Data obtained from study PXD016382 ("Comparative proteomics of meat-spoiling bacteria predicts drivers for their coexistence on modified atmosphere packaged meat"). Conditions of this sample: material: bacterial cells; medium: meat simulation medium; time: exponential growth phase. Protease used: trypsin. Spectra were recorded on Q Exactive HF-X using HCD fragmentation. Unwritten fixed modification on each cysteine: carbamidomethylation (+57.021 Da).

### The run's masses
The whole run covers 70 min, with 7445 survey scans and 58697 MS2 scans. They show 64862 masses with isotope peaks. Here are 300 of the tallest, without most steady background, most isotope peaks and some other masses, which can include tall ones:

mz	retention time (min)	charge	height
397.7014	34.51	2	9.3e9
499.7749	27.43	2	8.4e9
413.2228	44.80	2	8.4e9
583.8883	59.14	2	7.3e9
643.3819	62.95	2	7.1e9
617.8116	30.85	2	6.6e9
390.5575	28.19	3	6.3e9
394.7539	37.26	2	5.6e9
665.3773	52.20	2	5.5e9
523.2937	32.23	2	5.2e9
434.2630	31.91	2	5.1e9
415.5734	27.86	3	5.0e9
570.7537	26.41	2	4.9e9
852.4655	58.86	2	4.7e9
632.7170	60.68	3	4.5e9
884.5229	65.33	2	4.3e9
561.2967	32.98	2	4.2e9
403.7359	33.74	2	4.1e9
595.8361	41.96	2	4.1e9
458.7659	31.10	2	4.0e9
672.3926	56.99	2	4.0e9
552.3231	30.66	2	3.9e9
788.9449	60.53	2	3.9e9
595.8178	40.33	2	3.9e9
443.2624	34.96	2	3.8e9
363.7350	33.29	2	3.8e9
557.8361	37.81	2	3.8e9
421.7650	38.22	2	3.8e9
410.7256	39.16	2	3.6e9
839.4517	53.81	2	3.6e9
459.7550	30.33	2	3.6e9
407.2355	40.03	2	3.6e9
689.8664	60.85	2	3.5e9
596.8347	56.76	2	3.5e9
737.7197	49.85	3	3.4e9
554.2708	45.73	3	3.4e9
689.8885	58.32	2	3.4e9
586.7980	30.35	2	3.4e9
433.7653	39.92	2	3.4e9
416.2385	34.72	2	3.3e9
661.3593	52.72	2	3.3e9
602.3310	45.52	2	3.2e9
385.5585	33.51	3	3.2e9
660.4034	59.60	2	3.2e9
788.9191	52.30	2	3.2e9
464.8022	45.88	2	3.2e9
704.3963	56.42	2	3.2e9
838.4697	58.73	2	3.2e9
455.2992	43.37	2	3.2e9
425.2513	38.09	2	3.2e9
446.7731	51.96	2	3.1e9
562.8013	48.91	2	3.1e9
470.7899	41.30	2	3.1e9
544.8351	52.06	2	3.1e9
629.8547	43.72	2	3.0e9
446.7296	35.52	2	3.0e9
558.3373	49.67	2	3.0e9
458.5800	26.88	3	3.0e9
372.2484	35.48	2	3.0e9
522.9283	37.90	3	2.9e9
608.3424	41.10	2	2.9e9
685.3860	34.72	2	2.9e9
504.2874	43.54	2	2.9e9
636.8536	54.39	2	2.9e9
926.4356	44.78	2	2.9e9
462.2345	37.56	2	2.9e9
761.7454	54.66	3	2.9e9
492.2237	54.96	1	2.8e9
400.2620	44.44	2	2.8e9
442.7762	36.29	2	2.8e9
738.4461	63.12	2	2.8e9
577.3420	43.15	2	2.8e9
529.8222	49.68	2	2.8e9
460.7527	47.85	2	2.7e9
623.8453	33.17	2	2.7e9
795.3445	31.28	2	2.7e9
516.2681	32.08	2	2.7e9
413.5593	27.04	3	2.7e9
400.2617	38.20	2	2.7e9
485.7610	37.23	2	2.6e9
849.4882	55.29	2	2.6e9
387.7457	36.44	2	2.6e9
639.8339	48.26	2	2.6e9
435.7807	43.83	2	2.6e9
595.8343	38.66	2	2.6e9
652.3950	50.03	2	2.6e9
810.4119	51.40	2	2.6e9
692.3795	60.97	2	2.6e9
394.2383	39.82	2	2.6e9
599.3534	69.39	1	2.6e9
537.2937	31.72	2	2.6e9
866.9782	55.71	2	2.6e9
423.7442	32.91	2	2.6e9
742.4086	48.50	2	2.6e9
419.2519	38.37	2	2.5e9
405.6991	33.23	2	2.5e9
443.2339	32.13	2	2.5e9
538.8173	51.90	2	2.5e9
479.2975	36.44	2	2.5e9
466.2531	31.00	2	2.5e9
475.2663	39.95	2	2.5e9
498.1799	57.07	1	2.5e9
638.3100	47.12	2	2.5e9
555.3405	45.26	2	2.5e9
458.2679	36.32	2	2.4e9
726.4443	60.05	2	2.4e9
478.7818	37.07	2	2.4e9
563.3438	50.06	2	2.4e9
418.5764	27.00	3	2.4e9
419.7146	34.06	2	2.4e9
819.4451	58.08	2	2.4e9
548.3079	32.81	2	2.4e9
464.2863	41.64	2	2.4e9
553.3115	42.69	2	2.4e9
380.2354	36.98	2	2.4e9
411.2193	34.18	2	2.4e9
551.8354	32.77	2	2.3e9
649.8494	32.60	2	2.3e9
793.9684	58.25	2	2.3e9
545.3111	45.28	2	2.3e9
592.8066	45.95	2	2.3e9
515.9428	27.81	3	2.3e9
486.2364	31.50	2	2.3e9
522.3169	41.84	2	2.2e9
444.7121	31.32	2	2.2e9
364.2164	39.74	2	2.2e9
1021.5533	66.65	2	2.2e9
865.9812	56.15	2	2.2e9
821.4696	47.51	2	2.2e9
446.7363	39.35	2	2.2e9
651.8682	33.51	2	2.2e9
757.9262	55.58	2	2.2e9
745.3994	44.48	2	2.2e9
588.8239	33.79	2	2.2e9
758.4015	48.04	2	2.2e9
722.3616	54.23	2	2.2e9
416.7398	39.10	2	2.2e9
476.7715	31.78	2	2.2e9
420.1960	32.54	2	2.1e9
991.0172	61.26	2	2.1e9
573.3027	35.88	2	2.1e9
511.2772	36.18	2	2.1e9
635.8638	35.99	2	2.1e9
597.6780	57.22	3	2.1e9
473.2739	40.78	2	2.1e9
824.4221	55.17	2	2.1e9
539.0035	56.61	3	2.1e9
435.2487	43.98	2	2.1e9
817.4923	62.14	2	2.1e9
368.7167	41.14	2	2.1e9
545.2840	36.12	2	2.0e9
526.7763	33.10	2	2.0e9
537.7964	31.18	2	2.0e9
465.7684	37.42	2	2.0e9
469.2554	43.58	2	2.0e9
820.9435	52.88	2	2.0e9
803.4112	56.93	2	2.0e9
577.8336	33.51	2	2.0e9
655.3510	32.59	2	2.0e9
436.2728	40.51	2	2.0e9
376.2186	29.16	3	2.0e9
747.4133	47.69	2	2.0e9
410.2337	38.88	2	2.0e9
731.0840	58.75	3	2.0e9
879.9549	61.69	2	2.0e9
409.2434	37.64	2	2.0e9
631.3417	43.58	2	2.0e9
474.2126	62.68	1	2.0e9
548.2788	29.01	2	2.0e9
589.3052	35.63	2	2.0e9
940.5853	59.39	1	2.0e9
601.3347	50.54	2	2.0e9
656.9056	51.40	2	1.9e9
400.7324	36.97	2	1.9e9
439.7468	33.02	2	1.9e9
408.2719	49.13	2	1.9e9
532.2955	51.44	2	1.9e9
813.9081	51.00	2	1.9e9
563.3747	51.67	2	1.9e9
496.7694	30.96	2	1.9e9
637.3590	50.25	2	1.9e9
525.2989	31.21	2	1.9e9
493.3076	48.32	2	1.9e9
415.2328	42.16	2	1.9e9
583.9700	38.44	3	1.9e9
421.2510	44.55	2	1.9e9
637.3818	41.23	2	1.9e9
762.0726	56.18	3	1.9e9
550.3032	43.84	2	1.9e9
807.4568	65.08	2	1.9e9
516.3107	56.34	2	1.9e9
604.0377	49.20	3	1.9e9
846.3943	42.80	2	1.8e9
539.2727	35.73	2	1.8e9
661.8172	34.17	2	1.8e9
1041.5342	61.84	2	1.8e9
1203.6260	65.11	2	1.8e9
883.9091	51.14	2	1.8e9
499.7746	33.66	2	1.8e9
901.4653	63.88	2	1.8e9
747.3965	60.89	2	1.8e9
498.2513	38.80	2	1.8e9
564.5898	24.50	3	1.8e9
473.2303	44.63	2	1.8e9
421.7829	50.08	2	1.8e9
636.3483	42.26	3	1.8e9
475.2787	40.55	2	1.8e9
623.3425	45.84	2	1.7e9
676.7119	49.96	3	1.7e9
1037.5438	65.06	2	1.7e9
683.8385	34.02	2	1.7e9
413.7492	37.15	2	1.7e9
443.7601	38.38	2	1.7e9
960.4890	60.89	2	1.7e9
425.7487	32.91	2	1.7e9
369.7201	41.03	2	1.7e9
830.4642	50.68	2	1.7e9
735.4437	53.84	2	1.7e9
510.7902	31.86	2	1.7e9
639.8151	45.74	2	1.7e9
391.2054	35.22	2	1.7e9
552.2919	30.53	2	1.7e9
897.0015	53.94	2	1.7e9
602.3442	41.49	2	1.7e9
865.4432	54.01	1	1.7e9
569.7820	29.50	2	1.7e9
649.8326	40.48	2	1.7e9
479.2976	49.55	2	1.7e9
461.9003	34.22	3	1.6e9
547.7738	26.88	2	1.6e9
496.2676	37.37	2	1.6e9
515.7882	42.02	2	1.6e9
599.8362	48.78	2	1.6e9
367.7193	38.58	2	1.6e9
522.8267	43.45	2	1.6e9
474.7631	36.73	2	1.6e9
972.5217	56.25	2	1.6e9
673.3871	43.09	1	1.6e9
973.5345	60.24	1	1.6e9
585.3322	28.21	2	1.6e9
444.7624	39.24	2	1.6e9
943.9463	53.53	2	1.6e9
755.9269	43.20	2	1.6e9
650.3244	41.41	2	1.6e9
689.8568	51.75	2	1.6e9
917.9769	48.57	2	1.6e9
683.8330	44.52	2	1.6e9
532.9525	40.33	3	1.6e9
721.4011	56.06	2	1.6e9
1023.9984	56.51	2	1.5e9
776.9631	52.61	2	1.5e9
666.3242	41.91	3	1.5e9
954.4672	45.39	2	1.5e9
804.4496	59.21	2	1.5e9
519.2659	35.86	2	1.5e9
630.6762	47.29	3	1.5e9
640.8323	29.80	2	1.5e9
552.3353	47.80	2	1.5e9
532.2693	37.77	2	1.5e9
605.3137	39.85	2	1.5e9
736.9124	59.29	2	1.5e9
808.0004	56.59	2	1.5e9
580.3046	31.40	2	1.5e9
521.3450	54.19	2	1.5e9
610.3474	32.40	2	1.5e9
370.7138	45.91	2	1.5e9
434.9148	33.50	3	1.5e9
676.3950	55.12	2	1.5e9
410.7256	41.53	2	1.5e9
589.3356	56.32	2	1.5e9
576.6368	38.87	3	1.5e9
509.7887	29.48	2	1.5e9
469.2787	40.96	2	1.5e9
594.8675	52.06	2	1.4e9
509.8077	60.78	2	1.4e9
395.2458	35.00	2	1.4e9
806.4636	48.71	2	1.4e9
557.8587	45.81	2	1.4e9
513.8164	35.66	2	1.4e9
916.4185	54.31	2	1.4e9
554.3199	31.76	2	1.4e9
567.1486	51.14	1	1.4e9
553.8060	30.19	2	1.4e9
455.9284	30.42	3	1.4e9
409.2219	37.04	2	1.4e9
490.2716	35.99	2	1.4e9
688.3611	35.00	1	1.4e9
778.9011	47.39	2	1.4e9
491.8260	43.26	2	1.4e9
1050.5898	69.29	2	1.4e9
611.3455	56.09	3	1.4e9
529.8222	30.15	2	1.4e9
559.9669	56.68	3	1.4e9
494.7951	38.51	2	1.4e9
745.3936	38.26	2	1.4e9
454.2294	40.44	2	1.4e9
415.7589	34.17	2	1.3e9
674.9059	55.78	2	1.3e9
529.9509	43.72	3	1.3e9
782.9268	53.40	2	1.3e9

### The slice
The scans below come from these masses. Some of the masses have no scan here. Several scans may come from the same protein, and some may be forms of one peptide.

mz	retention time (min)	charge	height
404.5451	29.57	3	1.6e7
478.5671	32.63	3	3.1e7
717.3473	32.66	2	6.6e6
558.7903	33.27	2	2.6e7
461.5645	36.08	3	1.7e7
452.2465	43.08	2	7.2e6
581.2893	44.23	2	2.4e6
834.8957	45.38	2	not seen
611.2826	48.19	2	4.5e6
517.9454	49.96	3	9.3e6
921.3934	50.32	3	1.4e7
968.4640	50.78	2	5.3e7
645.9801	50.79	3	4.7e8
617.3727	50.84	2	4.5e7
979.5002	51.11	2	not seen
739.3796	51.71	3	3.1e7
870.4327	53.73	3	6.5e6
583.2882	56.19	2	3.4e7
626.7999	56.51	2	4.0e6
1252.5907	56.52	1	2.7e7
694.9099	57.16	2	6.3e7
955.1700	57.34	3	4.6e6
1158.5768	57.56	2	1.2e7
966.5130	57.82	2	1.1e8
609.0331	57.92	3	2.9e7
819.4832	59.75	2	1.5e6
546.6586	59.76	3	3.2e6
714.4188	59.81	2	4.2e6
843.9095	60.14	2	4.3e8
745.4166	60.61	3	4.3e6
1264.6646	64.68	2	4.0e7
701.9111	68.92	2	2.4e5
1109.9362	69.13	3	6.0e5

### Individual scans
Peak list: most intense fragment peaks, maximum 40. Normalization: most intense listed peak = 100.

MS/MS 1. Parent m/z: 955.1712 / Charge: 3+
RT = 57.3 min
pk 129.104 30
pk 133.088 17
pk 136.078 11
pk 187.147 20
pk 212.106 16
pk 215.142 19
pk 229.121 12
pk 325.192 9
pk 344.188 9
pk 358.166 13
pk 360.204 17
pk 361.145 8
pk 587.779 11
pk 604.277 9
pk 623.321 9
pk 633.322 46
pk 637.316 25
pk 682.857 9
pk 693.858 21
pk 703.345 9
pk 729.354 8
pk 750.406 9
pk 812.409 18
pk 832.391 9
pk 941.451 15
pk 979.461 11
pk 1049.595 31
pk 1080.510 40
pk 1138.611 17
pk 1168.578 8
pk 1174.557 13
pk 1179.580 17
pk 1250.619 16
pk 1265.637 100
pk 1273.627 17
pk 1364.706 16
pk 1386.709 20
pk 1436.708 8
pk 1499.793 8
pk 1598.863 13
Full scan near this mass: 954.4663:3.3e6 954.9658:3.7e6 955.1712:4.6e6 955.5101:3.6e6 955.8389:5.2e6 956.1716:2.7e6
Candidate peptides:
* KYPGEIQGDADVLIVPNIESGNLMYK - 0.90
Interpreted peaks:
mz,ion
1265.637,y_11+
633.322,y_11++
129.104,y_1-H2O+
637.316,b_12++
693.858,b_13++
1386.709,b_13+
812.409,y_7+
1273.627,b_12+
1364.706,y_12+
212.106,PN internal
941.451,y_8+
1174.557,b_11+
1598.863,b_15+
587.779,b_11++
136.078,Imm-Y
682.857,y_12++
325.192,PNI internal
750.406,b_14++
1168.578,y_10+
1499.793,b_14+
Probable co-eluting peptide: TLEEGQAVTFEVEDGQR (2+), giving b_2+ 215.142, b_3+ 344.188, y_3+ 360.204, y_5+ 604.277, y_6+ 703.345, b_7+ 729.354, y_7+ 832.391, y_8+ 979.461, y_9+ 1080.510, y_10+ 1179.580, y_11+ 1250.619

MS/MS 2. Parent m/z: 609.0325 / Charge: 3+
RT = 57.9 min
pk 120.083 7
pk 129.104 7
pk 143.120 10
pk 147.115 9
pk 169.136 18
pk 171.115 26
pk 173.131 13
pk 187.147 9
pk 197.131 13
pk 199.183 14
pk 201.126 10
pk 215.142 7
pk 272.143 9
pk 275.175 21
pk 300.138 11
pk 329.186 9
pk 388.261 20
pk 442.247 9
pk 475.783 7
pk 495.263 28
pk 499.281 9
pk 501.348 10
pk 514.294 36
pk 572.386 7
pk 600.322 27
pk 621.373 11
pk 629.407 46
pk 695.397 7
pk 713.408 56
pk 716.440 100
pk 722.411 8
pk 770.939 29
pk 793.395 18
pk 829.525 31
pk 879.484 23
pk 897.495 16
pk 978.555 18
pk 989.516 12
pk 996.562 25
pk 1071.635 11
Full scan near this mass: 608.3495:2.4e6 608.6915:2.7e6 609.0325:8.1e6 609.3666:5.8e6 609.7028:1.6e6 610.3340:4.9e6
Candidate peptides:
* TITHFIPSVISGAIIGAK - 0.99
Interpreted peaks:
mz,ion
716.440,y_8+
713.408,b_6+
629.407,y_7+
829.525,y_9+
600.322,b_5+
171.115,IG internal
996.562,b_9+
879.484,b_8-H2O+
275.175,y_3+
388.261,y_4+
978.555,b_9-H2O+
897.495,b_8+
197.131,b_2-H2O+
501.348,y_5+
201.126,y_2-NH3+
143.120,IG-CO internal
187.147,a_2+
329.186,ISGA internal
147.115,y_1+
215.142,b_2+
695.397,b_6-H2O+
129.104,y_1-H2O+
120.083,Imm-F
572.386,y_6+

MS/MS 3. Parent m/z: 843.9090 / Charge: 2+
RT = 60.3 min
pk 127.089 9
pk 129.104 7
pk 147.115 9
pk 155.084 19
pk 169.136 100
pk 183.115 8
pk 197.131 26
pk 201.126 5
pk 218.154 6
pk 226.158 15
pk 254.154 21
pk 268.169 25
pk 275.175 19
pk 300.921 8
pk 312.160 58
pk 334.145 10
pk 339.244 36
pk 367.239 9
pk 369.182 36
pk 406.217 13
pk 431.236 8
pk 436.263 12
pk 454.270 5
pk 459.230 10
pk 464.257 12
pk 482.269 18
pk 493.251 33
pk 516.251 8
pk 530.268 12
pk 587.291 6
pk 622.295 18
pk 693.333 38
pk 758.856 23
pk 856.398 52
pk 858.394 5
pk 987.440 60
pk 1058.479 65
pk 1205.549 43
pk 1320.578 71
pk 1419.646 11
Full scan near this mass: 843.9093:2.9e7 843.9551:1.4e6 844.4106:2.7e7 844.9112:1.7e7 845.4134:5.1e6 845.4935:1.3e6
Candidate peptides:
* LGPVDFAMYAESMGAK - 0.99
Interpreted peaks:
mz,ion
169.136,PV-CO internal
1320.578,y_12+
1058.479,y_10+
987.440,y_9+
312.160,PVD internal
856.398,y_8+
1205.549,y_11+
693.333,y_7+
369.182,GPVD internal
339.244,a_4+
493.251,y_5+
197.131,PV internal
268.169,b_3+
758.856,y_14++
254.154,GPV internal
275.175,y_3+
155.084,GP internal
482.269,b_5+
622.295,y_6+
406.217,y_4+
464.257,b_5-H2O+
530.268,PVDFA internal
1419.646,y_13+
334.145,DFA internal
459.230,PVDF internal
367.239,b_4+
127.089,GP-CO internal
147.115,y_1+
129.104,y_1-H2O+
218.154,y_2+
454.270,a_5+
201.126,y_2-NH3+

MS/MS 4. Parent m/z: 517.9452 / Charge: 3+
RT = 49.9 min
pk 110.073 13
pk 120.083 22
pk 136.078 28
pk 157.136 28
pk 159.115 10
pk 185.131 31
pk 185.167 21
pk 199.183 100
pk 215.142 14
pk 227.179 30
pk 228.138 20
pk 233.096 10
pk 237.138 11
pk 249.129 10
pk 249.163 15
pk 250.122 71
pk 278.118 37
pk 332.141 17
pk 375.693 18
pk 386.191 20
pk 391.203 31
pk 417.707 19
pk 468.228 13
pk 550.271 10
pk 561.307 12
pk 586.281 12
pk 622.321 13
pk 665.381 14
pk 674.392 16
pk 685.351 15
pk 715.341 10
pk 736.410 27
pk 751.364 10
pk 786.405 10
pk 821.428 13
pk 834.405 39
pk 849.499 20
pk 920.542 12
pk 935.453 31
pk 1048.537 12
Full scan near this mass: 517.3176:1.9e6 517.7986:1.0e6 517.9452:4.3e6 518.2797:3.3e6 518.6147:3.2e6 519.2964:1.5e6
Candidate peptides:
* LLNYITPDHVHVM - 0.99
Interpreted peaks:
mz,ion
199.183,a_2+
834.405,y_7+
935.453,y_8+
391.203,LNY internal
227.179,b_2+
136.078,Imm-Y
386.191,y_3+
417.707,y_7++
685.351,PDHVHV internal
622.321,y_5+
468.228,y_8++
110.073,Imm-H
586.281,PDHVH internal
1048.537,y_9+
249.129,y_2+

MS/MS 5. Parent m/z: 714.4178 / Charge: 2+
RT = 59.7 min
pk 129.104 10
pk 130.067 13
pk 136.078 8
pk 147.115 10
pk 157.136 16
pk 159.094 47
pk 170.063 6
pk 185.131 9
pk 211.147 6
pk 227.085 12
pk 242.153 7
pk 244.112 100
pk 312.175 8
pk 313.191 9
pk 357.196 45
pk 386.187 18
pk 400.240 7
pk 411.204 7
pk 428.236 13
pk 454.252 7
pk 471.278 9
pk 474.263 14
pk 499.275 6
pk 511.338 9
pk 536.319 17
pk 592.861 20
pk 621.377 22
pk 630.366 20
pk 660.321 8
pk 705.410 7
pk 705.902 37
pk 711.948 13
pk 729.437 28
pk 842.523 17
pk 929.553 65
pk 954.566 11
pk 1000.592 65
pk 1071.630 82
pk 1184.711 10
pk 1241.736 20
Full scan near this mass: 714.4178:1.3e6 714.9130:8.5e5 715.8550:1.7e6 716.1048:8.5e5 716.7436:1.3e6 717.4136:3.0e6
Candidate peptides:
* WGIAASLVRPTEK - 0.99
Interpreted peaks:
mz,ion
244.112,b_2+
1071.630,y_10+
1000.592,y_9+
929.553,y_8+
159.094,Imm-W
357.196,b_3+
705.902,precursor-NH3++
729.437,y_6+
621.377,y_12++
592.861,y_11++
1241.736,y_12+
630.366,y_5+
842.523,y_7+
536.319,y_10++
157.136,IA-CO internal
474.263,y_4+
428.236,b_4+
954.566,b_9+
1184.711,y_11+
129.104,y_1-H2O+
147.115,y_1+
185.131,IA internal
471.278,a_5+
313.191,GIAA internal
705.410,precursor-H2O++
242.153,GIA internal
400.240,a_4+
499.275,b_5+

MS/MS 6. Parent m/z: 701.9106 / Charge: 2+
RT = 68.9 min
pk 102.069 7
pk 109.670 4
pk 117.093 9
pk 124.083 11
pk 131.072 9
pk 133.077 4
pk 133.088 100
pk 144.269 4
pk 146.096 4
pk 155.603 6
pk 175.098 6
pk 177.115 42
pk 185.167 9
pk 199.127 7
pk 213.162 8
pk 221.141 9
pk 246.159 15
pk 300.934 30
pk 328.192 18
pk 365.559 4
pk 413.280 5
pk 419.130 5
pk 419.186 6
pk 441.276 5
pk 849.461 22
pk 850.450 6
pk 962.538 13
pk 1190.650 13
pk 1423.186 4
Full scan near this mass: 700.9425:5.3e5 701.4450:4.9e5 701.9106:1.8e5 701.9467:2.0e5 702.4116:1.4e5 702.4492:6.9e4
Candidate peptides:
* LVDIIFELVDAR - 0.90
Interpreted peaks:
mz,ion
849.461,y_7+
328.192,b_3+
246.159,y_2+
962.538,y_8+
1190.650,y_10+
185.167,a_2+
213.162,b_2+
413.280,a_4+
441.276,b_4+

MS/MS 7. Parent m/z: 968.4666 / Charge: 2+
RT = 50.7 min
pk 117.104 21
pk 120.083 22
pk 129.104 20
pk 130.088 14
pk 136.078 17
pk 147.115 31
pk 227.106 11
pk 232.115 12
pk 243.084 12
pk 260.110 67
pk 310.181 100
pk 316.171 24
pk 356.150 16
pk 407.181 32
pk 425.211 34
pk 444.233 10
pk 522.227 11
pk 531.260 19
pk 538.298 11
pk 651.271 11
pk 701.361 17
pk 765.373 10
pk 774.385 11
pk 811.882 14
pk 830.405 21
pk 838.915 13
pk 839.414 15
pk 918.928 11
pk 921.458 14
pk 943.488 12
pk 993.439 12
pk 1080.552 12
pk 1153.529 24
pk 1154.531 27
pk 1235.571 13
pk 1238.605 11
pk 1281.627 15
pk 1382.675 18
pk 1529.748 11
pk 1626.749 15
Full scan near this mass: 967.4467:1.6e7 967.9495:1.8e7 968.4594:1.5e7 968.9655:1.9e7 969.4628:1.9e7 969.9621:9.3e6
Candidate peptides:
* VCFFTSNHIEYIDYK - 0.99
Interpreted peaks:
mz,ion
310.181,y_2+
260.110,b_2+
425.211,y_3+
407.181,b_3+
147.115,y_1+
120.083,Imm-F
830.405,y_6+
129.104,y_1-H2O+
1382.675,y_11+
136.078,Imm-Y
701.361,y_5+
839.414,y_13++ 13C
1281.627,y_10+
1626.749,b_13+
130.088,y_1-NH3+
838.915,y_13++
1235.571,b_10+
232.115,a_2+
943.488,y_7+
1080.552,y_8+
993.439,b_8+
918.928,y_14++
1529.748,y_12+
538.298,y_4+
765.373,y_12++

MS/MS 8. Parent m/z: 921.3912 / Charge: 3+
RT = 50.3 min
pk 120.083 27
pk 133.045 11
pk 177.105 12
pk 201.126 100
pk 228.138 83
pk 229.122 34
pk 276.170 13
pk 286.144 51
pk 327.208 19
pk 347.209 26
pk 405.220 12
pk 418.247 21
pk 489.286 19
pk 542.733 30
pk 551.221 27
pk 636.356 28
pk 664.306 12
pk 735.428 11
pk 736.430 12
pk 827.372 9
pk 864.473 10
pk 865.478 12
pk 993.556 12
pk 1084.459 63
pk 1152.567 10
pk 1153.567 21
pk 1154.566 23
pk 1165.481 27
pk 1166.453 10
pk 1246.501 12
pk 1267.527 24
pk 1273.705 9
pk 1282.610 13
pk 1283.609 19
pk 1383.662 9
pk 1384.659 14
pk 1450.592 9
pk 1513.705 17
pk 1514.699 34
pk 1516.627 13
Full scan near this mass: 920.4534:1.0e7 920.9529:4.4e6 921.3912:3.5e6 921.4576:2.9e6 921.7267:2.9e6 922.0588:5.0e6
Candidate peptides:
* DLGFCSVCGHITDTDPCYICEDK - 0.90
Interpreted peaks:
mz,ion
201.126,a_2+
1084.459,y_8+
286.144,b_3+
229.122,b_2+
542.733,y_8++
551.221,y_4+
1165.481,y_19++
120.083,Imm-F
1267.527,y_21++
1516.627,y_12+
664.306,y_5+
133.045,Imm-C(cam)
827.372,y_6+

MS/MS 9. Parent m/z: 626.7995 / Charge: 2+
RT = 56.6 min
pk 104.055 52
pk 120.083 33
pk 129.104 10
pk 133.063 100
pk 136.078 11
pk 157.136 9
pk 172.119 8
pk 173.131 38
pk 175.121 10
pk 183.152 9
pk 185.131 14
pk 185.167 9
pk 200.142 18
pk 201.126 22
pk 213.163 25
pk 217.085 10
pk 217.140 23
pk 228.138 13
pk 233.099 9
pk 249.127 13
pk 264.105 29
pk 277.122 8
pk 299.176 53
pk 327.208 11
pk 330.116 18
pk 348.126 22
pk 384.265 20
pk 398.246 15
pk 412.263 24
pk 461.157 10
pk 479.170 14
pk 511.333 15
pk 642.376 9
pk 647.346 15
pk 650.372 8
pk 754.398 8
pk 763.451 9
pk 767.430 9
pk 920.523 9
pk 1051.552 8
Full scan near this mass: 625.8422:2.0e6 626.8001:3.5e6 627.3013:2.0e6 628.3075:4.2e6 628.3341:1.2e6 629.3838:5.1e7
Candidate peptides:
* LANIVMMDTMN - 0.99
Interpreted peaks:
mz,ion
133.063,y_1+
299.176,b_3+
104.055,Imm-M
264.105,y_2+
213.163,IV internal
412.263,b_4+
348.126,y_3-NH3+
384.265,a_4+
200.142,NI-CO internal
398.246,ANIV internal
511.333,b_5+
479.170,MMDT internal
185.131,b_2+
228.138,NI internal
327.208,NIV internal
217.085,DT internal
233.099,TM internal
157.136,a_2+
642.376,b_6+
185.167,IV-CO internal

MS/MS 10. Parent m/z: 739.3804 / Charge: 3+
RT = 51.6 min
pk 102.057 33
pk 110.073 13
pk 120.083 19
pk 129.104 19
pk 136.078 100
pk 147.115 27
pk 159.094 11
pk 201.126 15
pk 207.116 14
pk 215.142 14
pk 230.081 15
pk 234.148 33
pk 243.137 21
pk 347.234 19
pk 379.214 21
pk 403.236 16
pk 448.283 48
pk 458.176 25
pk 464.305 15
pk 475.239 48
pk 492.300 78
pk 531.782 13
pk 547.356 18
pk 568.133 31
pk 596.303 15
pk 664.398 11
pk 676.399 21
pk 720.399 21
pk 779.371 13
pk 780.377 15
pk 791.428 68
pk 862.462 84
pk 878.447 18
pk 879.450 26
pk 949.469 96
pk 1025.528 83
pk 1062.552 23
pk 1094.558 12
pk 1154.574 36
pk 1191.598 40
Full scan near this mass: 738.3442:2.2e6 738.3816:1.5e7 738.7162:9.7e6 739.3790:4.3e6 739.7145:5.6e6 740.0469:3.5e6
Candidate peptides:
* IAHGLPMGGDLEYADEVTLSK - 0.99
Interpreted peaks:
mz,ion
136.078,Imm-Y
949.469,b_10+
862.462,y_8+
1025.528,y_9+
492.300,b_5+
791.428,y_7+
448.283,y_4+
475.239,b_10++
1191.598,b_12+
1154.574,y_10+
102.057,Imm-E
234.148,y_2+
147.115,y_1+
458.176,PMGGD internal
1062.552,b_11+
243.137,LE internal
379.214,b_4+
720.399,b_7+
676.399,y_6+
129.104,y_1-H2O+
347.234,y_3+
547.356,y_5+
464.305,a_5+
596.303,b_12++
201.126,VT internal
230.081,GGD internal
215.142,TL internal
531.782,b_11++
110.073,Imm-H

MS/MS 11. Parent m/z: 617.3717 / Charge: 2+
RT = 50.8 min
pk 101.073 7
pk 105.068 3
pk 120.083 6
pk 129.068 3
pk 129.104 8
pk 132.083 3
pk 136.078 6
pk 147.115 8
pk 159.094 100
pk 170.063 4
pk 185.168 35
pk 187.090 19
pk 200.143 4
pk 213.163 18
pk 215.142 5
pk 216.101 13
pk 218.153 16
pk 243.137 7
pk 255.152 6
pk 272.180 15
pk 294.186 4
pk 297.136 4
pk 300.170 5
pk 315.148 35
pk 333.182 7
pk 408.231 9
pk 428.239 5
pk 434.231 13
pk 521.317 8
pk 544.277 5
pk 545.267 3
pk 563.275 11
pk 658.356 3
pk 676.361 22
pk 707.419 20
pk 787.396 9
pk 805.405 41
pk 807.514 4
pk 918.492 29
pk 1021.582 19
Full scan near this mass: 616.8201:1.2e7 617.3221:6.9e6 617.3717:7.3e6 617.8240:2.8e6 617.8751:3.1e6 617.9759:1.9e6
Candidate peptides:
* VLSQVSVINFK - 0.99
Interpreted peaks:
mz,ion
185.168,a_2+
707.419,y_6+
1021.582,y_9+
213.163,b_2+
408.231,y_3+
147.115,y_1+
521.317,y_4+
129.104,y_1-H2O+
101.073,Imm-Q
120.083,Imm-F
294.186,y_2+
Probable co-eluting peptide: GAWLELETDAK (2+), giving b_2+ 129.068, y_2+ 218.153, b_3+ 315.148, y_3+ 333.182, y_4+ 434.231, y_5+ 563.275, y_6+ 676.361, y_7+ 805.405, y_8+ 918.492

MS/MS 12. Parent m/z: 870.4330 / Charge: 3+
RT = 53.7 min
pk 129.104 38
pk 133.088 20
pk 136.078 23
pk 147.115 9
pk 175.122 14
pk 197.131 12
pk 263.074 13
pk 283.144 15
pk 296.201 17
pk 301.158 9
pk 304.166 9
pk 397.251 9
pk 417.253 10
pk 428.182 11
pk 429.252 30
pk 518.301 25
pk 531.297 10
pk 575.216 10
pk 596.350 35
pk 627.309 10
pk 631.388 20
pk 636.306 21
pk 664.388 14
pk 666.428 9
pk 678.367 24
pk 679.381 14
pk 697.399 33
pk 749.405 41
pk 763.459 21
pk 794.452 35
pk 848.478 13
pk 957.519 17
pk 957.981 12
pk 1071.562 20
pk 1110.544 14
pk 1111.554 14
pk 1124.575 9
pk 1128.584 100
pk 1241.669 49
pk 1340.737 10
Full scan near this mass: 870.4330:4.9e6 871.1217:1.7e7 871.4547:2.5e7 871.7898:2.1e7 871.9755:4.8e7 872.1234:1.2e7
Candidate peptides:
* SNLVHLVWNDGTYDM(+15.99)VAFQQQK - 0.90
Interpreted peaks:
mz,ion
749.405,y_6+
129.104,y_1-H2O+
678.367,y_5+
136.078,Imm-Y
763.459,b_7+
664.388,b_6+
1111.554,y_9+ 13C
1110.544,y_9+
848.478,y_7+
531.297,y_4+
147.115,y_1+
Probable co-eluting peptide: DGKPVVTPSQDM(+15.99)VLGNYYLTLER (3+), giving y_1+ 175.122, b_3+ 301.158, y_2+ 304.166, y_3+ 417.253, y_4+ 518.301, b_6+ 596.350, y_5+ 631.388, b_7+ 697.399, b_8+ 794.452, y_7+ 957.519, y_8+ 1071.562, b_11+ 1124.575, y_9+ 1128.584, y_10+ 1241.669, y_11+ 1340.737

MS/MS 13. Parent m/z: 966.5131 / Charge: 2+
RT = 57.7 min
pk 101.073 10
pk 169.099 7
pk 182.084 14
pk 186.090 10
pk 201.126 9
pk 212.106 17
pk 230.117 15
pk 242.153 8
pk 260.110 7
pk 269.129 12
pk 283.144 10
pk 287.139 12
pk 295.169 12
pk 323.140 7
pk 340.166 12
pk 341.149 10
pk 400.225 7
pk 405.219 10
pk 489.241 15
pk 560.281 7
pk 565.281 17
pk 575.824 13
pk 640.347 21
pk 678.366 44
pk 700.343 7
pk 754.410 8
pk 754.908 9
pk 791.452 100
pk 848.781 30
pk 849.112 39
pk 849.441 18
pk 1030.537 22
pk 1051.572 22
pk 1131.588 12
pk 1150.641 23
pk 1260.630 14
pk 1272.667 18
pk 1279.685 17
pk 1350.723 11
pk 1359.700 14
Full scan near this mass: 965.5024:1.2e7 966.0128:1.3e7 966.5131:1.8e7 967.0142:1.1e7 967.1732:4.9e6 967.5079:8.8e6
Candidate peptides:
* SLICVVETPQDVIAMEK - 0.90
Interpreted peaks:
mz,ion
1030.537,y_9+
1359.700,y_12+
1260.630,y_11+
1131.588,y_10+
101.073,Imm-Q
201.126,b_2+
Probable co-eluting peptide: AVADAHLLPYVEAGTQLY (2+), giving y_1+ 182.084, b_3+ 242.153, y_2+ 295.169, b_6+ 565.281, b_7+ 678.366, b_8+ 791.452, b_10+ 1051.572, b_11+ 1150.641, b_12+ 1279.685, b_13+ 1350.723

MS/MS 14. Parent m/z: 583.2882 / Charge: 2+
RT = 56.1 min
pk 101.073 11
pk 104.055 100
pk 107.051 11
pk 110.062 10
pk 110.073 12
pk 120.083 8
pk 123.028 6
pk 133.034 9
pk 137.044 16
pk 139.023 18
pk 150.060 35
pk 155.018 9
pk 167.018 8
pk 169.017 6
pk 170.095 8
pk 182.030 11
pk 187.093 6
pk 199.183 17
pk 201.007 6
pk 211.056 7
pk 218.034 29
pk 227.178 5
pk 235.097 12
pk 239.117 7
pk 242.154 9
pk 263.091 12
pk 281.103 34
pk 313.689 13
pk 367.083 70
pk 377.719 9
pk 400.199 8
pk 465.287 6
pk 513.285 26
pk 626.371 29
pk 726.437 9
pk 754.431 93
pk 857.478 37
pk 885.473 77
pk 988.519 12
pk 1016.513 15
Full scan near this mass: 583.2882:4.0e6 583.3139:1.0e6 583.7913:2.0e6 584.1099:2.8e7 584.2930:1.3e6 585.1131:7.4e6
Candidate peptides:
* RNEILQMMM - 0.99
Interpreted peaks:
mz,ion
104.055,Imm-M
754.431,b_6+
885.473,b_7+
857.478,a_7+
150.060,y_1+
281.103,y_2+
626.371,b_5+
513.285,b_4+
199.183,IL-CO internal
1016.513,b_8+
313.689,b_5++
988.519,a_8+
263.091,y_2-H2O+
101.073,Imm-Q
377.719,b_6++
242.154,LQ internal
726.437,a_6+
400.199,b_3+
227.178,IL internal

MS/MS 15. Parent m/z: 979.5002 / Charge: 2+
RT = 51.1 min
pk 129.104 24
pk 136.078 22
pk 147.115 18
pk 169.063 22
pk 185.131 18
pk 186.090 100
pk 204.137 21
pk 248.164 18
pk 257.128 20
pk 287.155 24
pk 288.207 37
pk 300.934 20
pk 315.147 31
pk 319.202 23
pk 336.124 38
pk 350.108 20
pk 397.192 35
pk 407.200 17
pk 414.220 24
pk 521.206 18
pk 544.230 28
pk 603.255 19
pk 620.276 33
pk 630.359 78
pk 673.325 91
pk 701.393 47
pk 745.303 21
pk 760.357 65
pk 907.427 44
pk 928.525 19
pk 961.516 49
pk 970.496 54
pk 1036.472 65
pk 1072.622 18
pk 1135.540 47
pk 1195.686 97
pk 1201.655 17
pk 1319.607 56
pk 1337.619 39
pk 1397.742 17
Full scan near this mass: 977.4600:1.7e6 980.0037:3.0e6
Candidate peptides:
* QWVM(+15.99)SDPGLNIAPDVATK - 0.99
Interpreted peaks:
mz,ion
1195.686,y_12+
630.359,y_6+
970.496,precursor-H2O++
701.393,y_7+
397.192,b_3-NH3+
315.147,b_2+
544.230,b_4-NH3+
287.155,a_2+
129.104,y_1-H2O+
414.220,b_3+
319.202,y_3+
745.303,b_6-H2O+
350.108,M(+15.99)SD internal
928.525,y_9+
147.115,y_1+
248.164,y_2+
1397.742,y_14+

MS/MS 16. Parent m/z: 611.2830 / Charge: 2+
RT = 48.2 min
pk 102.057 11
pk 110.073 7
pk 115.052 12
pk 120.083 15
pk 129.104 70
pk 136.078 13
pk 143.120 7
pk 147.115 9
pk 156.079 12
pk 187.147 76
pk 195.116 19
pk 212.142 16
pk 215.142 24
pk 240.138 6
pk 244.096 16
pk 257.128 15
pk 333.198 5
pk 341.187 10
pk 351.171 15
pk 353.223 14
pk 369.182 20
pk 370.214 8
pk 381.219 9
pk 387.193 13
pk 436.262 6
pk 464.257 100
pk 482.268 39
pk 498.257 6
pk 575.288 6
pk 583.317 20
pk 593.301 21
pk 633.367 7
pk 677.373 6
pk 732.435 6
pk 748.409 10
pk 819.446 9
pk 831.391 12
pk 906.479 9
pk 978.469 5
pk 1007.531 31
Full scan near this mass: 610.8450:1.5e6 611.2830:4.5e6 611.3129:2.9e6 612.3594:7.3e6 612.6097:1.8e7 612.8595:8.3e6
Candidate peptides:
* GGEFGCMIITH - 0.90
Interpreted peaks:
mz,ion
244.096,b_3+
120.083,Imm-F
257.128,y_2+
831.391,y_7+
156.079,y_1+
115.052,b_2+
102.057,Imm-E
370.214,y_3+
110.073,Imm-H
978.469,y_8+

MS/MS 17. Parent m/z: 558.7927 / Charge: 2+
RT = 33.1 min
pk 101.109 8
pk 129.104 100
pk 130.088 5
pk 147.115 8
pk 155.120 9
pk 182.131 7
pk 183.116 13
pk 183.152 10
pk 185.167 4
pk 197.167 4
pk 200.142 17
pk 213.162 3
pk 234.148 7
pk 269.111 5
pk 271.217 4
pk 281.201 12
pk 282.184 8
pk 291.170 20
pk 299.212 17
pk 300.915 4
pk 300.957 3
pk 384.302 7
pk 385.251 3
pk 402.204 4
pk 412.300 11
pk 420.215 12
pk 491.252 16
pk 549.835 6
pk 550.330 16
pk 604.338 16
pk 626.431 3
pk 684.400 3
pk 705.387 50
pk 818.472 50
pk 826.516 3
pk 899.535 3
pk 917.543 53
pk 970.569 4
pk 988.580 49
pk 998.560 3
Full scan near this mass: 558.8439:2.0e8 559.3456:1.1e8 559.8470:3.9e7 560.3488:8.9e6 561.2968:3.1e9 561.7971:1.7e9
Candidate peptides: not identified

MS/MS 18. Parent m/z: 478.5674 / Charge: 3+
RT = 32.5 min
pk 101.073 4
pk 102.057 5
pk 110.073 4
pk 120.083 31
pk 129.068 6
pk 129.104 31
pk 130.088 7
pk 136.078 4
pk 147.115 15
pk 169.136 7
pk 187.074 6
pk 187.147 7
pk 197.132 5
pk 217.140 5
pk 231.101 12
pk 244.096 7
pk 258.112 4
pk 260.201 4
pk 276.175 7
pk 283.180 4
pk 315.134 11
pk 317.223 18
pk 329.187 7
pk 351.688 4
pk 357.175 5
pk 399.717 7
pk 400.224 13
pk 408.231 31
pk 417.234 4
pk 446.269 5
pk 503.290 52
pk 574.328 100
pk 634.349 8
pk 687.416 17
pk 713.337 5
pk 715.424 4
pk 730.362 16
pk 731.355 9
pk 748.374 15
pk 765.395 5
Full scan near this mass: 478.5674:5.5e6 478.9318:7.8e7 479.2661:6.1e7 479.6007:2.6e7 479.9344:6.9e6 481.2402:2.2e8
Candidate peptides:
* QLTDGEHIDYSR - 0.60
* another sequence or form - 0.40
Interpreted peaks:
mz,ion
101.073,a_1+
110.073,Imm-H
136.078,Imm-Y

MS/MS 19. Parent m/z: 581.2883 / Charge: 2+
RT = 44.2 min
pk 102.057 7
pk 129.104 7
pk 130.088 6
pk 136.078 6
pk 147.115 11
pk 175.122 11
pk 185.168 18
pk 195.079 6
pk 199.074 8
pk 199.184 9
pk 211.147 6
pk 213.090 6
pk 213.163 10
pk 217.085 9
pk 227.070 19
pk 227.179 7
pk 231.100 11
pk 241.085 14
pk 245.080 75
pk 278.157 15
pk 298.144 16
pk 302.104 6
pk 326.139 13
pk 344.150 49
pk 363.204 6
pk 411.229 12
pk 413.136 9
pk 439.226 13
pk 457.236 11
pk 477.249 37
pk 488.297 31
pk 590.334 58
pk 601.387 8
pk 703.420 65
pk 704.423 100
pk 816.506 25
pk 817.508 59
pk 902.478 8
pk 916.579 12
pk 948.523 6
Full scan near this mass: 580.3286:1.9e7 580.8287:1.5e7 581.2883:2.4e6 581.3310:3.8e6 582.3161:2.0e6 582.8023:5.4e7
Candidate peptides:
* EEGDELPIMK selected as M+1 - 0.75
* another sequence or form - 0.25
Interpreted peaks:
mz,ion
488.297,y_4+
278.157,y_2+
241.085,b_2-H2O+
147.115,y_1+
231.100,a_2+
413.136,b_4-H2O+
902.478,y_8+
102.057,a_1+
130.088,y_1-NH3+

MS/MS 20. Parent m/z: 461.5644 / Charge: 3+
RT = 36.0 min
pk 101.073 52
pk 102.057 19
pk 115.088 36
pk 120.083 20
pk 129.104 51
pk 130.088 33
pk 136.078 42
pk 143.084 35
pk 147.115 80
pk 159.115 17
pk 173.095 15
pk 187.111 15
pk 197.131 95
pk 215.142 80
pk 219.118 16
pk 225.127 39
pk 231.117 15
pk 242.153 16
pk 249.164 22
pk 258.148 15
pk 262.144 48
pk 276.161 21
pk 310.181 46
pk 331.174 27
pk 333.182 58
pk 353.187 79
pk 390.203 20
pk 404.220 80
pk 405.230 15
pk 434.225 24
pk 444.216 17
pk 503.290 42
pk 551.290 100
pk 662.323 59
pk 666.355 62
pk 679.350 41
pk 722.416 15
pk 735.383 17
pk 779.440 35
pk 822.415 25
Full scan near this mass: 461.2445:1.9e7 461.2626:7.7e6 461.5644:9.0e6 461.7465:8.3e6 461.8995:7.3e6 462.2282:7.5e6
Candidate peptides:
* TSNHIEYIDYK - 0.45
* another sequence or form - 0.55
Interpreted peaks:
mz,ion
147.115,y_1+
310.181,y_2+
136.078,Imm-Y
130.088,y_1-NH3+

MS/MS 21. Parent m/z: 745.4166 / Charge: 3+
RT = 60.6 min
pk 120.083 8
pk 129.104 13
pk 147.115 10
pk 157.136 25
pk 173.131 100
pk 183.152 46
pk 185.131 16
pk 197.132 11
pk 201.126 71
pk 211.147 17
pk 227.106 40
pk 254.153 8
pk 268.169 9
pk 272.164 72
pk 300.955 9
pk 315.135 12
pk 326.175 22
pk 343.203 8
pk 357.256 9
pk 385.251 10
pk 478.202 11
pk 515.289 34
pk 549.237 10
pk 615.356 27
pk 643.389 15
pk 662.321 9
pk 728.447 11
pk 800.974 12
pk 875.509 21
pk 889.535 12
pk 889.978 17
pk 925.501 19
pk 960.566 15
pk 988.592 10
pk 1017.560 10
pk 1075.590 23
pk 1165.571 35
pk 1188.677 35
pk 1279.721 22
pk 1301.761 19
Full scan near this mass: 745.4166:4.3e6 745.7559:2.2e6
Candidate peptides:
* TVAIAGADAYIIDAFVKPAAEK - 0.99
Interpreted peaks:
mz,ion
173.131,a_2+
272.164,b_3+
201.126,b_2+
1188.677,y_11+
515.289,y_5+
157.136,AI-CO internal
1075.590,y_10+
925.501,y_18++
1301.761,y_12+
889.978,y_17++
185.131,AI internal
960.566,y_9+
643.389,y_6+
129.104,y_1-H2O+
315.135,AGAD internal
889.535,y_8+
385.251,b_4+
147.115,y_1+
1017.560,y_20++
357.256,a_4+
120.083,Imm-F
254.153,b_3-H2O+

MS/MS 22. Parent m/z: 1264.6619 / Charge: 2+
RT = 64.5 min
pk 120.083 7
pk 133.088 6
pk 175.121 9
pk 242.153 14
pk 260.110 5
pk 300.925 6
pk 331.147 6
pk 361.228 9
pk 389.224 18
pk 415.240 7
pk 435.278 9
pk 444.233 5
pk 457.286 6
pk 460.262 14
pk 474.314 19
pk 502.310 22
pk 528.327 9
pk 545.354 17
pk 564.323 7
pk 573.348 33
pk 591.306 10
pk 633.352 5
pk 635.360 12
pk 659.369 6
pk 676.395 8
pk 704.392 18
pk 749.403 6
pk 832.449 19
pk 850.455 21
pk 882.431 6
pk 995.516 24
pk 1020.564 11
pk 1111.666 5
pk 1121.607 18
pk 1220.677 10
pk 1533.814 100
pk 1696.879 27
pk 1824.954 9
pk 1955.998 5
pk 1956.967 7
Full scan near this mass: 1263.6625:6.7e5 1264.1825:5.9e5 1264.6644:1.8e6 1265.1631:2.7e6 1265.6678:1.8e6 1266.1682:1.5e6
Candidate peptides:
* AGLFLAMQYPSEVTGITNAEFIR - 0.99
Interpreted peaks:
mz,ion
1533.814,y_14+
573.348,b_6+
1696.879,y_15+
995.516,b_9+
502.310,b_5+
850.455,y_7+
832.449,b_8+
474.314,a_5+
389.224,b_4+
704.392,b_7+
1121.607,y_10+
545.354,a_6+
242.153,b_3+
635.360,y_5+
1020.564,y_9+
1220.677,y_11+
1824.954,y_16+
361.228,a_4+
175.121,y_1+
435.278,y_3+
676.395,a_7+
120.083,Imm-F
564.323,y_4+
749.403,y_6+
331.147,AMQ internal
444.233,LAMQ internal
260.110,MQ internal

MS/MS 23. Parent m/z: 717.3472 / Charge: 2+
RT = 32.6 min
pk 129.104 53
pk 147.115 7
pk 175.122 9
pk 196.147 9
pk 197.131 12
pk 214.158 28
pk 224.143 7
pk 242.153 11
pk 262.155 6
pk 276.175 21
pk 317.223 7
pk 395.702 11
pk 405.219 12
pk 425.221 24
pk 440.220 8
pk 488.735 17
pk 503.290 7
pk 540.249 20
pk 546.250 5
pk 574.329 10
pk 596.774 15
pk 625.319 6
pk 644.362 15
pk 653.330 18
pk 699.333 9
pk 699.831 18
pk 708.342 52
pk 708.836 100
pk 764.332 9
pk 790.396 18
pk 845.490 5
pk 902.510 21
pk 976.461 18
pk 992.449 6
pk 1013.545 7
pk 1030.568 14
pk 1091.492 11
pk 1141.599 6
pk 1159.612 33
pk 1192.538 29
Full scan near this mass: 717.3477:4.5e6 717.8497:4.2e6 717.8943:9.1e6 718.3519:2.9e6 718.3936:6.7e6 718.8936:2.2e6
Candidate peptides:
* QLTDGEHIDYSR - 0.99
Interpreted peaks:
mz,ion
708.836,precursor-NH3++
708.342,precursor-H2O++
1192.538,y_10+
214.158,a_2+
425.221,y_3+
540.249,y_4+
653.330,y_5+
976.461,y_8+
790.396,y_6+
488.735,y_8++
596.774,y_10++
242.153,b_2+
395.702,y_6++
1091.492,y_9+
764.332,b_7-NH3+
175.122,y_1+
440.220,b_4-H2O+
224.143,b_2-H2O+
992.449,b_9-NH3+
262.155,y_2+
546.250,y_9++
Probable co-eluting peptide: FKEQGGTIAGEGIK (2+), giving y_1+ 147.115, b_2+ 276.175, y_3+ 317.223, b_3+ 405.219, y_5+ 503.290, y_6+ 574.329, y_9+ 845.490, y_10+ 902.510, y_11+ 1030.568, y_12+ 1159.612

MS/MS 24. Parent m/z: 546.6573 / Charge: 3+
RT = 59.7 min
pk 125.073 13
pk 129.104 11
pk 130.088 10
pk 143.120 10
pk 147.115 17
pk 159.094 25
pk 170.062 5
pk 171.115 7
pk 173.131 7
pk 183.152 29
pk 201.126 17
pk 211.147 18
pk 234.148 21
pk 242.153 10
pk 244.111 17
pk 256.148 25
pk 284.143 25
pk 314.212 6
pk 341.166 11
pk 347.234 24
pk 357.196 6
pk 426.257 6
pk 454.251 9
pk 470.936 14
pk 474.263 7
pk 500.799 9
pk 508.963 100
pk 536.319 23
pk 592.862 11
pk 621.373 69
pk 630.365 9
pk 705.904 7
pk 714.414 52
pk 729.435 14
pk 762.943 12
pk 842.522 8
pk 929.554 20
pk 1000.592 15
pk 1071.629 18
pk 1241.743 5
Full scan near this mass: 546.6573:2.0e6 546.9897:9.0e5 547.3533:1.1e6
Against scan 5, this peptide measures about 210.13 Da heavier. Shared peaks include scan 5's y_7+, y_8+, y_9+, y_10+, y_10++, y_11++, y_12+ and y_12++. Shifted by that mass: that scan's b_2+ to 454.251 (b_4+ here).
Candidate peptides:
* LPWGIAASLVRPTEK - 0.99
Interpreted peaks:
mz,ion
508.963,y_14+++
621.373,y_12++
714.414,y_13++
183.152,a_2+
284.143,PW internal
256.148,PW-CO internal
159.094,Imm-W
536.319,y_10++
929.554,y_8+
211.147,b_2+
1071.629,y_10+
201.126,SL internal
147.115,y_1+
244.111,WG internal
1000.592,y_9+
729.435,y_6+
762.943,y_14++
592.862,y_11++
129.104,y_1-H2O+
341.166,PWG internal
130.088,y_1-NH3+
242.153,GIA internal
143.120,GI-CO internal
454.251,b_4+
630.365,y_5+
500.799,y_9++
842.522,y_7+
705.904,y_13-NH3++
171.115,GI internal
474.263,y_4+
173.131,SL-CO internal
357.196,WGI internal
426.257,a_4+
1241.743,y_12+

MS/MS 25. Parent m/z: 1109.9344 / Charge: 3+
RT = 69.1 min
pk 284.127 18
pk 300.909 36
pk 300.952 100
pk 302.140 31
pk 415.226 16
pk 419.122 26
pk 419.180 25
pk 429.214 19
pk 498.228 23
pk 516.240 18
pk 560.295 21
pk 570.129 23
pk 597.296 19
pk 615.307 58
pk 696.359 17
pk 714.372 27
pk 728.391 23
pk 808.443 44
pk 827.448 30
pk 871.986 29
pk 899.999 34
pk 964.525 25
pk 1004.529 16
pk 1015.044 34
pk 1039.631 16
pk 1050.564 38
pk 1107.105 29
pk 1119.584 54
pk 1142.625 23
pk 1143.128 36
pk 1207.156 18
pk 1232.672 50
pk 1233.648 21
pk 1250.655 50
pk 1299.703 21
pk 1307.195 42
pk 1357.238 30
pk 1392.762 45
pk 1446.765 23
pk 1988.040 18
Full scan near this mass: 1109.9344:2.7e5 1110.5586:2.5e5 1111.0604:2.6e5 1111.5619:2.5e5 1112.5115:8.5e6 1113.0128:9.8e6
Candidate peptides:
* VSDLEAVLSEALATEGPVVVDIPVDYRDNIK selected as M+1 - 0.99
Interpreted peaks:
mz,ion
615.307,b_6+
1119.584,y_9+
1250.655,y_23++
1232.672,y_10+
808.443,y_6+
1307.195,y_24++
1050.564,y_19++
1143.128,y_21++ 13C
1015.044,y_18++
899.999,y_16++
302.140,b_3+
827.448,b_8+
1107.105,y_20++
714.372,b_7+
964.525,y_17++
1142.625,y_21++
1446.765,y_12+
560.295,y_9++
597.296,b_6-H2O+
284.127,b_3-H2O+
1207.156,y_22++
696.359,b_7-H2O+
415.226,b_4+
1004.529,y_8-H2O+

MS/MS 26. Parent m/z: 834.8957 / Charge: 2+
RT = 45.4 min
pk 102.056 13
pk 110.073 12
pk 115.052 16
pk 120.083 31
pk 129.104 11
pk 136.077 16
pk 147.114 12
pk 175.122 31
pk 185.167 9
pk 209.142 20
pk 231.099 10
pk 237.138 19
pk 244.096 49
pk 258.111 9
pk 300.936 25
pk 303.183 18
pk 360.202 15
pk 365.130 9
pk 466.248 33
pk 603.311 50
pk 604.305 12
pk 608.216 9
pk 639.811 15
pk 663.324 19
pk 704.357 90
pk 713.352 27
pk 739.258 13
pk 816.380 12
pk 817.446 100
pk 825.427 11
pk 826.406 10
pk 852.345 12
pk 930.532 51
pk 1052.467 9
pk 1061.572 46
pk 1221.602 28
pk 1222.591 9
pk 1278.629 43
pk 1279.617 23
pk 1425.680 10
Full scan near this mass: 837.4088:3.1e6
Against scan 16, the neutral mass is about 447.23 Da heavier. Recurring here: that scan's b_2+ and b_3+. Moved by the same mass: that scan's y_1+ to 603.311 (y_4+ here), y_2+ to 704.357 (y_5+ here), y_3+ to 817.446 (y_6+ here), y_7+ to 1278.629 (y_10+ here), y_8+ to 1425.680 (y_11+ here).
Candidate peptides:
* GGEFGCMIITHYQR - 0.99
Interpreted peaks:
mz,ion
817.446,y_6+
704.357,y_5+
930.532,y_7+
603.311,y_4+
244.096,b_3+
1061.572,y_8+
1278.629,y_10+
466.248,y_3+
120.083,Imm-F
175.122,y_1+
1221.602,y_9+
713.352,y_11++
303.183,y_2+
115.052,b_2+
136.077,Imm-Y
639.811,y_10++
102.056,Imm-E
739.258,b_7+
852.345,b_8+
110.073,Imm-H
1425.680,y_11+
365.130,FGC internal
608.216,b_6+

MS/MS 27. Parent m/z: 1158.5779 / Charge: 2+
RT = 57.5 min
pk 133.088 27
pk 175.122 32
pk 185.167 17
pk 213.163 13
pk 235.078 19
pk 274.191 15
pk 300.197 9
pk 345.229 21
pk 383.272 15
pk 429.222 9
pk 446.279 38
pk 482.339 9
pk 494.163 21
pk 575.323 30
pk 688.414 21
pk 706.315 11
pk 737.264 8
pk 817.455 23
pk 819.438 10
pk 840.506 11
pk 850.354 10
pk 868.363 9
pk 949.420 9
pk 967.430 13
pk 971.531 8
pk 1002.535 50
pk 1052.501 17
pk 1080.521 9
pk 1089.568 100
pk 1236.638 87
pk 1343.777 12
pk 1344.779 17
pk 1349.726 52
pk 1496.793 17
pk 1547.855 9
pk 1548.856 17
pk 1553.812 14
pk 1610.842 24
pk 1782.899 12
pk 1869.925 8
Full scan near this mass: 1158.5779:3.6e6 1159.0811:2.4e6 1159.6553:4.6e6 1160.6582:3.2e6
Candidate peptides:
* VISM(+15.99)SGDGGFLFSGQELETAVR - 0.99
Interpreted peaks:
mz,ion
1089.568,y_10+
1236.638,y_11+
1349.726,y_12+
1002.535,y_9+
446.279,y_4+
175.122,y_1+
575.323,y_5+
1610.842,y_15+
817.455,y_7+
688.414,y_6+
345.229,y_3+
235.078,SM(+15.99) internal
185.167,a_2+
1496.793,y_13+
1052.501,y_20++
274.191,y_2+
1553.812,y_14+
213.163,b_2+
967.430,b_10+
1782.899,y_17+
706.315,b_7+
949.420,b_10-H2O+
429.222,b_4-H2O+
1080.521,b_11+
300.197,b_3+
1869.925,y_18+

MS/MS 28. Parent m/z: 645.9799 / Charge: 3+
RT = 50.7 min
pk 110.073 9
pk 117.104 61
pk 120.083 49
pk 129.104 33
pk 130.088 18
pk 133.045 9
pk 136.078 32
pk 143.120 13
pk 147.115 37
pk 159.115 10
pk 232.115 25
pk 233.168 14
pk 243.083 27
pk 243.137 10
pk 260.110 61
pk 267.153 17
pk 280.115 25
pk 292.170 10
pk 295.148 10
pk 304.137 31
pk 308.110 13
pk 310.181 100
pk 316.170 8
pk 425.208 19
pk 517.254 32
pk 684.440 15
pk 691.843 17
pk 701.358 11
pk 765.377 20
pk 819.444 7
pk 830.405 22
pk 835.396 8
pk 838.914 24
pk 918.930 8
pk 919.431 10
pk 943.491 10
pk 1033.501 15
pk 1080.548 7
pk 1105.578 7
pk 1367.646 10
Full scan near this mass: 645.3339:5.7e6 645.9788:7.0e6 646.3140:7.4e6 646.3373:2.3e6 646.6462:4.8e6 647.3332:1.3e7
The same neutral mass as scan 7, in a different charge state and at about the same time. Shared peaks include that scan's y_3+, y_5+, y_6+, y_7+, y_8+, y_12++, y_13++ and y_14++.
Candidate peptides:
* VCFFTSNHIEYIDYK - 0.99
Interpreted peaks:
mz,ion
310.181,y_2+
260.110,b_2+
120.083,Imm-F
147.115,y_1+
129.104,y_1-H2O+
136.078,Imm-Y
280.115,CF-CO internal
232.115,a_2+
838.914,y_13++
830.405,y_6+
765.377,y_12++
425.208,y_3+
130.088,y_1-NH3+
691.843,y_11++
267.153,FF-CO internal
308.110,CF internal
701.358,y_5+
943.491,y_7+
295.148,FF internal
919.431,y_14++ 13C
292.170,y_2-H2O+
243.137,IE internal
110.073,Imm-H
133.045,Imm-C(cam)
918.930,y_14++
1080.548,y_8+

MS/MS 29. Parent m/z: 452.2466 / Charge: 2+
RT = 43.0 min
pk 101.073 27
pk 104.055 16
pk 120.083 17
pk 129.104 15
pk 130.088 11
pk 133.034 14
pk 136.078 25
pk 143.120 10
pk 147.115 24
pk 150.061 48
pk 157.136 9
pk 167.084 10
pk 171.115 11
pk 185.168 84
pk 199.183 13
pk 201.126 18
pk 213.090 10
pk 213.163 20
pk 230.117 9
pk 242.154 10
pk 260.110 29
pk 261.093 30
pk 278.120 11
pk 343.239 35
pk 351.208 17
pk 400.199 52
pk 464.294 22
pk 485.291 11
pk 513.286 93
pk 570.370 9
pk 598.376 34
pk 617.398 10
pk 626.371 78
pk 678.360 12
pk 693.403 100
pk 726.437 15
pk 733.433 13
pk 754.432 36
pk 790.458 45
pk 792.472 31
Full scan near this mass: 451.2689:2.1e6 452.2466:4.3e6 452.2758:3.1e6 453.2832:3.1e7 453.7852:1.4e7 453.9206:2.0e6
Against scan 14, the neutral mass is about 262.08 Da lighter. Recurring here: scan 14's b_3+, b_4+, b_5+, b_6+ and y_1+.
Candidate peptides:
* RNEILQM - 0.95
Interpreted peaks:
mz,ion
513.286,b_4+
626.371,b_5+
400.199,b_3+
150.061,y_1+
754.432,b_6+
598.376,a_5+
261.093,y_2-NH3+
260.110,y_2-H2O+
101.073,Imm-Q
104.055,Imm-M
726.437,a_6+
278.120,y_2+
485.291,a_4+

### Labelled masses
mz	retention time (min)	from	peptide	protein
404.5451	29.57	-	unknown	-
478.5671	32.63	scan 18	QLTDGEHIDYSR (uncertain)	ylqF, if the peptide is right
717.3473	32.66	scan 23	QLTDGEHIDYSR	ylqF
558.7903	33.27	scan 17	unknown	-
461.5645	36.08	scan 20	TSNHIEYIDYK (only a guess)	rpsR, if the peptide is right
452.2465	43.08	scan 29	RNEILQM	sufC
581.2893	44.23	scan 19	EEGDELPIMK selected as M+1 (uncertain)	sufC, if the peptide is right
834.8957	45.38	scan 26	GGEFGCMIITHYQR	sufC
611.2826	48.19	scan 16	GGEFGCMIITH	sufC
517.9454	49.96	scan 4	LLNYITPDHVHVM	sufC
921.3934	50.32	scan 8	DLGFCSVCGHITDTDPCYICEDK	recR
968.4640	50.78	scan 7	VCFFTSNHIEYIDYK	rpsR
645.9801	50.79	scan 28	VCFFTSNHIEYIDYK	rpsR
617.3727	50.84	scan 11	VLSQVSVINFK	Phosphotransacetylase (A0A291BVQ7)
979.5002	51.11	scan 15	QWVM(+15.99)SDPGLNIAPDVATK	Phosphotransacetylase (A0A291BVQ7)
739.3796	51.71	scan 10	IAHGLPMGGDLEYADEVTLSK	recR
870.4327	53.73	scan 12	SNLVHLVWNDGTYDM(+15.99)VAFQQQK	Acetolactate synthase AlsS (A0A1D2LI52)
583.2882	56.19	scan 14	RNEILQMMM	sufC
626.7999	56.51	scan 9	LANIVMMDTMN	Acetolactate synthase AlsS (A0A1D2LI52)
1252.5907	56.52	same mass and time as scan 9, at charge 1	LANIVMMDTMN	Acetolactate synthase AlsS (A0A1D2LI52)
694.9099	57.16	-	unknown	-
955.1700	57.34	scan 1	KYPGEIQGDADVLIVPNIESGNLMYK	Phosphotransacetylase (A0A291BVQ7)
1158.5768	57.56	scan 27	VISM(+15.99)SGDGGFLFSGQELETAVR	Acetolactate synthase AlsS (A0A1D2LI52)
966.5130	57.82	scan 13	SLICVVETPQDVIAMEK	recR
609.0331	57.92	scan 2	TITHFIPSVISGAIIGAK	Phosphotransacetylase (A0A291BVQ7)
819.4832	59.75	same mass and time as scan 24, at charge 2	LPWGIAASLVRPTEK	Acetolactate synthase AlsS (A0A1D2LI52)
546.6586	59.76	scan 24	LPWGIAASLVRPTEK	Acetolactate synthase AlsS (A0A1D2LI52)
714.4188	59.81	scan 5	WGIAASLVRPTEK	Acetolactate synthase AlsS (A0A1D2LI52)
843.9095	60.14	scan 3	LGPVDFAMYAESMGAK	Acetolactate synthase AlsS (A0A1D2LI52)
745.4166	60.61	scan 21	TVAIAGADAYIIDAFVKPAAEK	Phosphotransacetylase (A0A291BVQ7)
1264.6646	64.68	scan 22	AGLFLAMQYPSEVTGITNAEFIR	sufC
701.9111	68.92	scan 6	LVDIIFELVDAR	ylqF
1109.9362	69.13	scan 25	VSDLEAVLSEALATEGPVVVDIPVDYRDNIK selected as M+1	Acetolactate synthase AlsS (A0A1D2LI52)

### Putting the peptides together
- Scans 1, 2, 11, 15 and 21: 5 peptides of Phosphotransacetylase (BTBSAS_100103, A0A291BVQ7). These scans cover residues 9-30, 104-114, 119-136 and 211-254 of its 282 residues.
- Scans 3, 5, 9, 12, 24, 25 and 27: 7 peptides of Acetolactate synthase AlsS (CNY62_11360, A0A1D2LI52). These scans cover residues 429-465, 468-489, 499-514 and 521-562 of its 562 residues.
- Scans 4, 14, 16, 22, 26 and 29: 6 peptides of Fe-S cluster assembly ATPase SufC (sufC, A0A291KH10). These scans cover residues 82-104, 155-163 and 195-221 of its 262 residues. Scan 19 may belong here too.
- Scans 6 and 23: 2 peptides of Ribosome biogenesis GTPase A (ylqF, A0A1D2LWK7). These scans cover residues 23-34 and 245-256 of its 298 residues. Scan 18 may belong here too.
- Scans 8, 10 and 13: 3 peptides of Recombination protein RecR (recR, A0A1D2KF78). These scans cover residues 53-75, 80-96 and 170-190 of its 198 residues.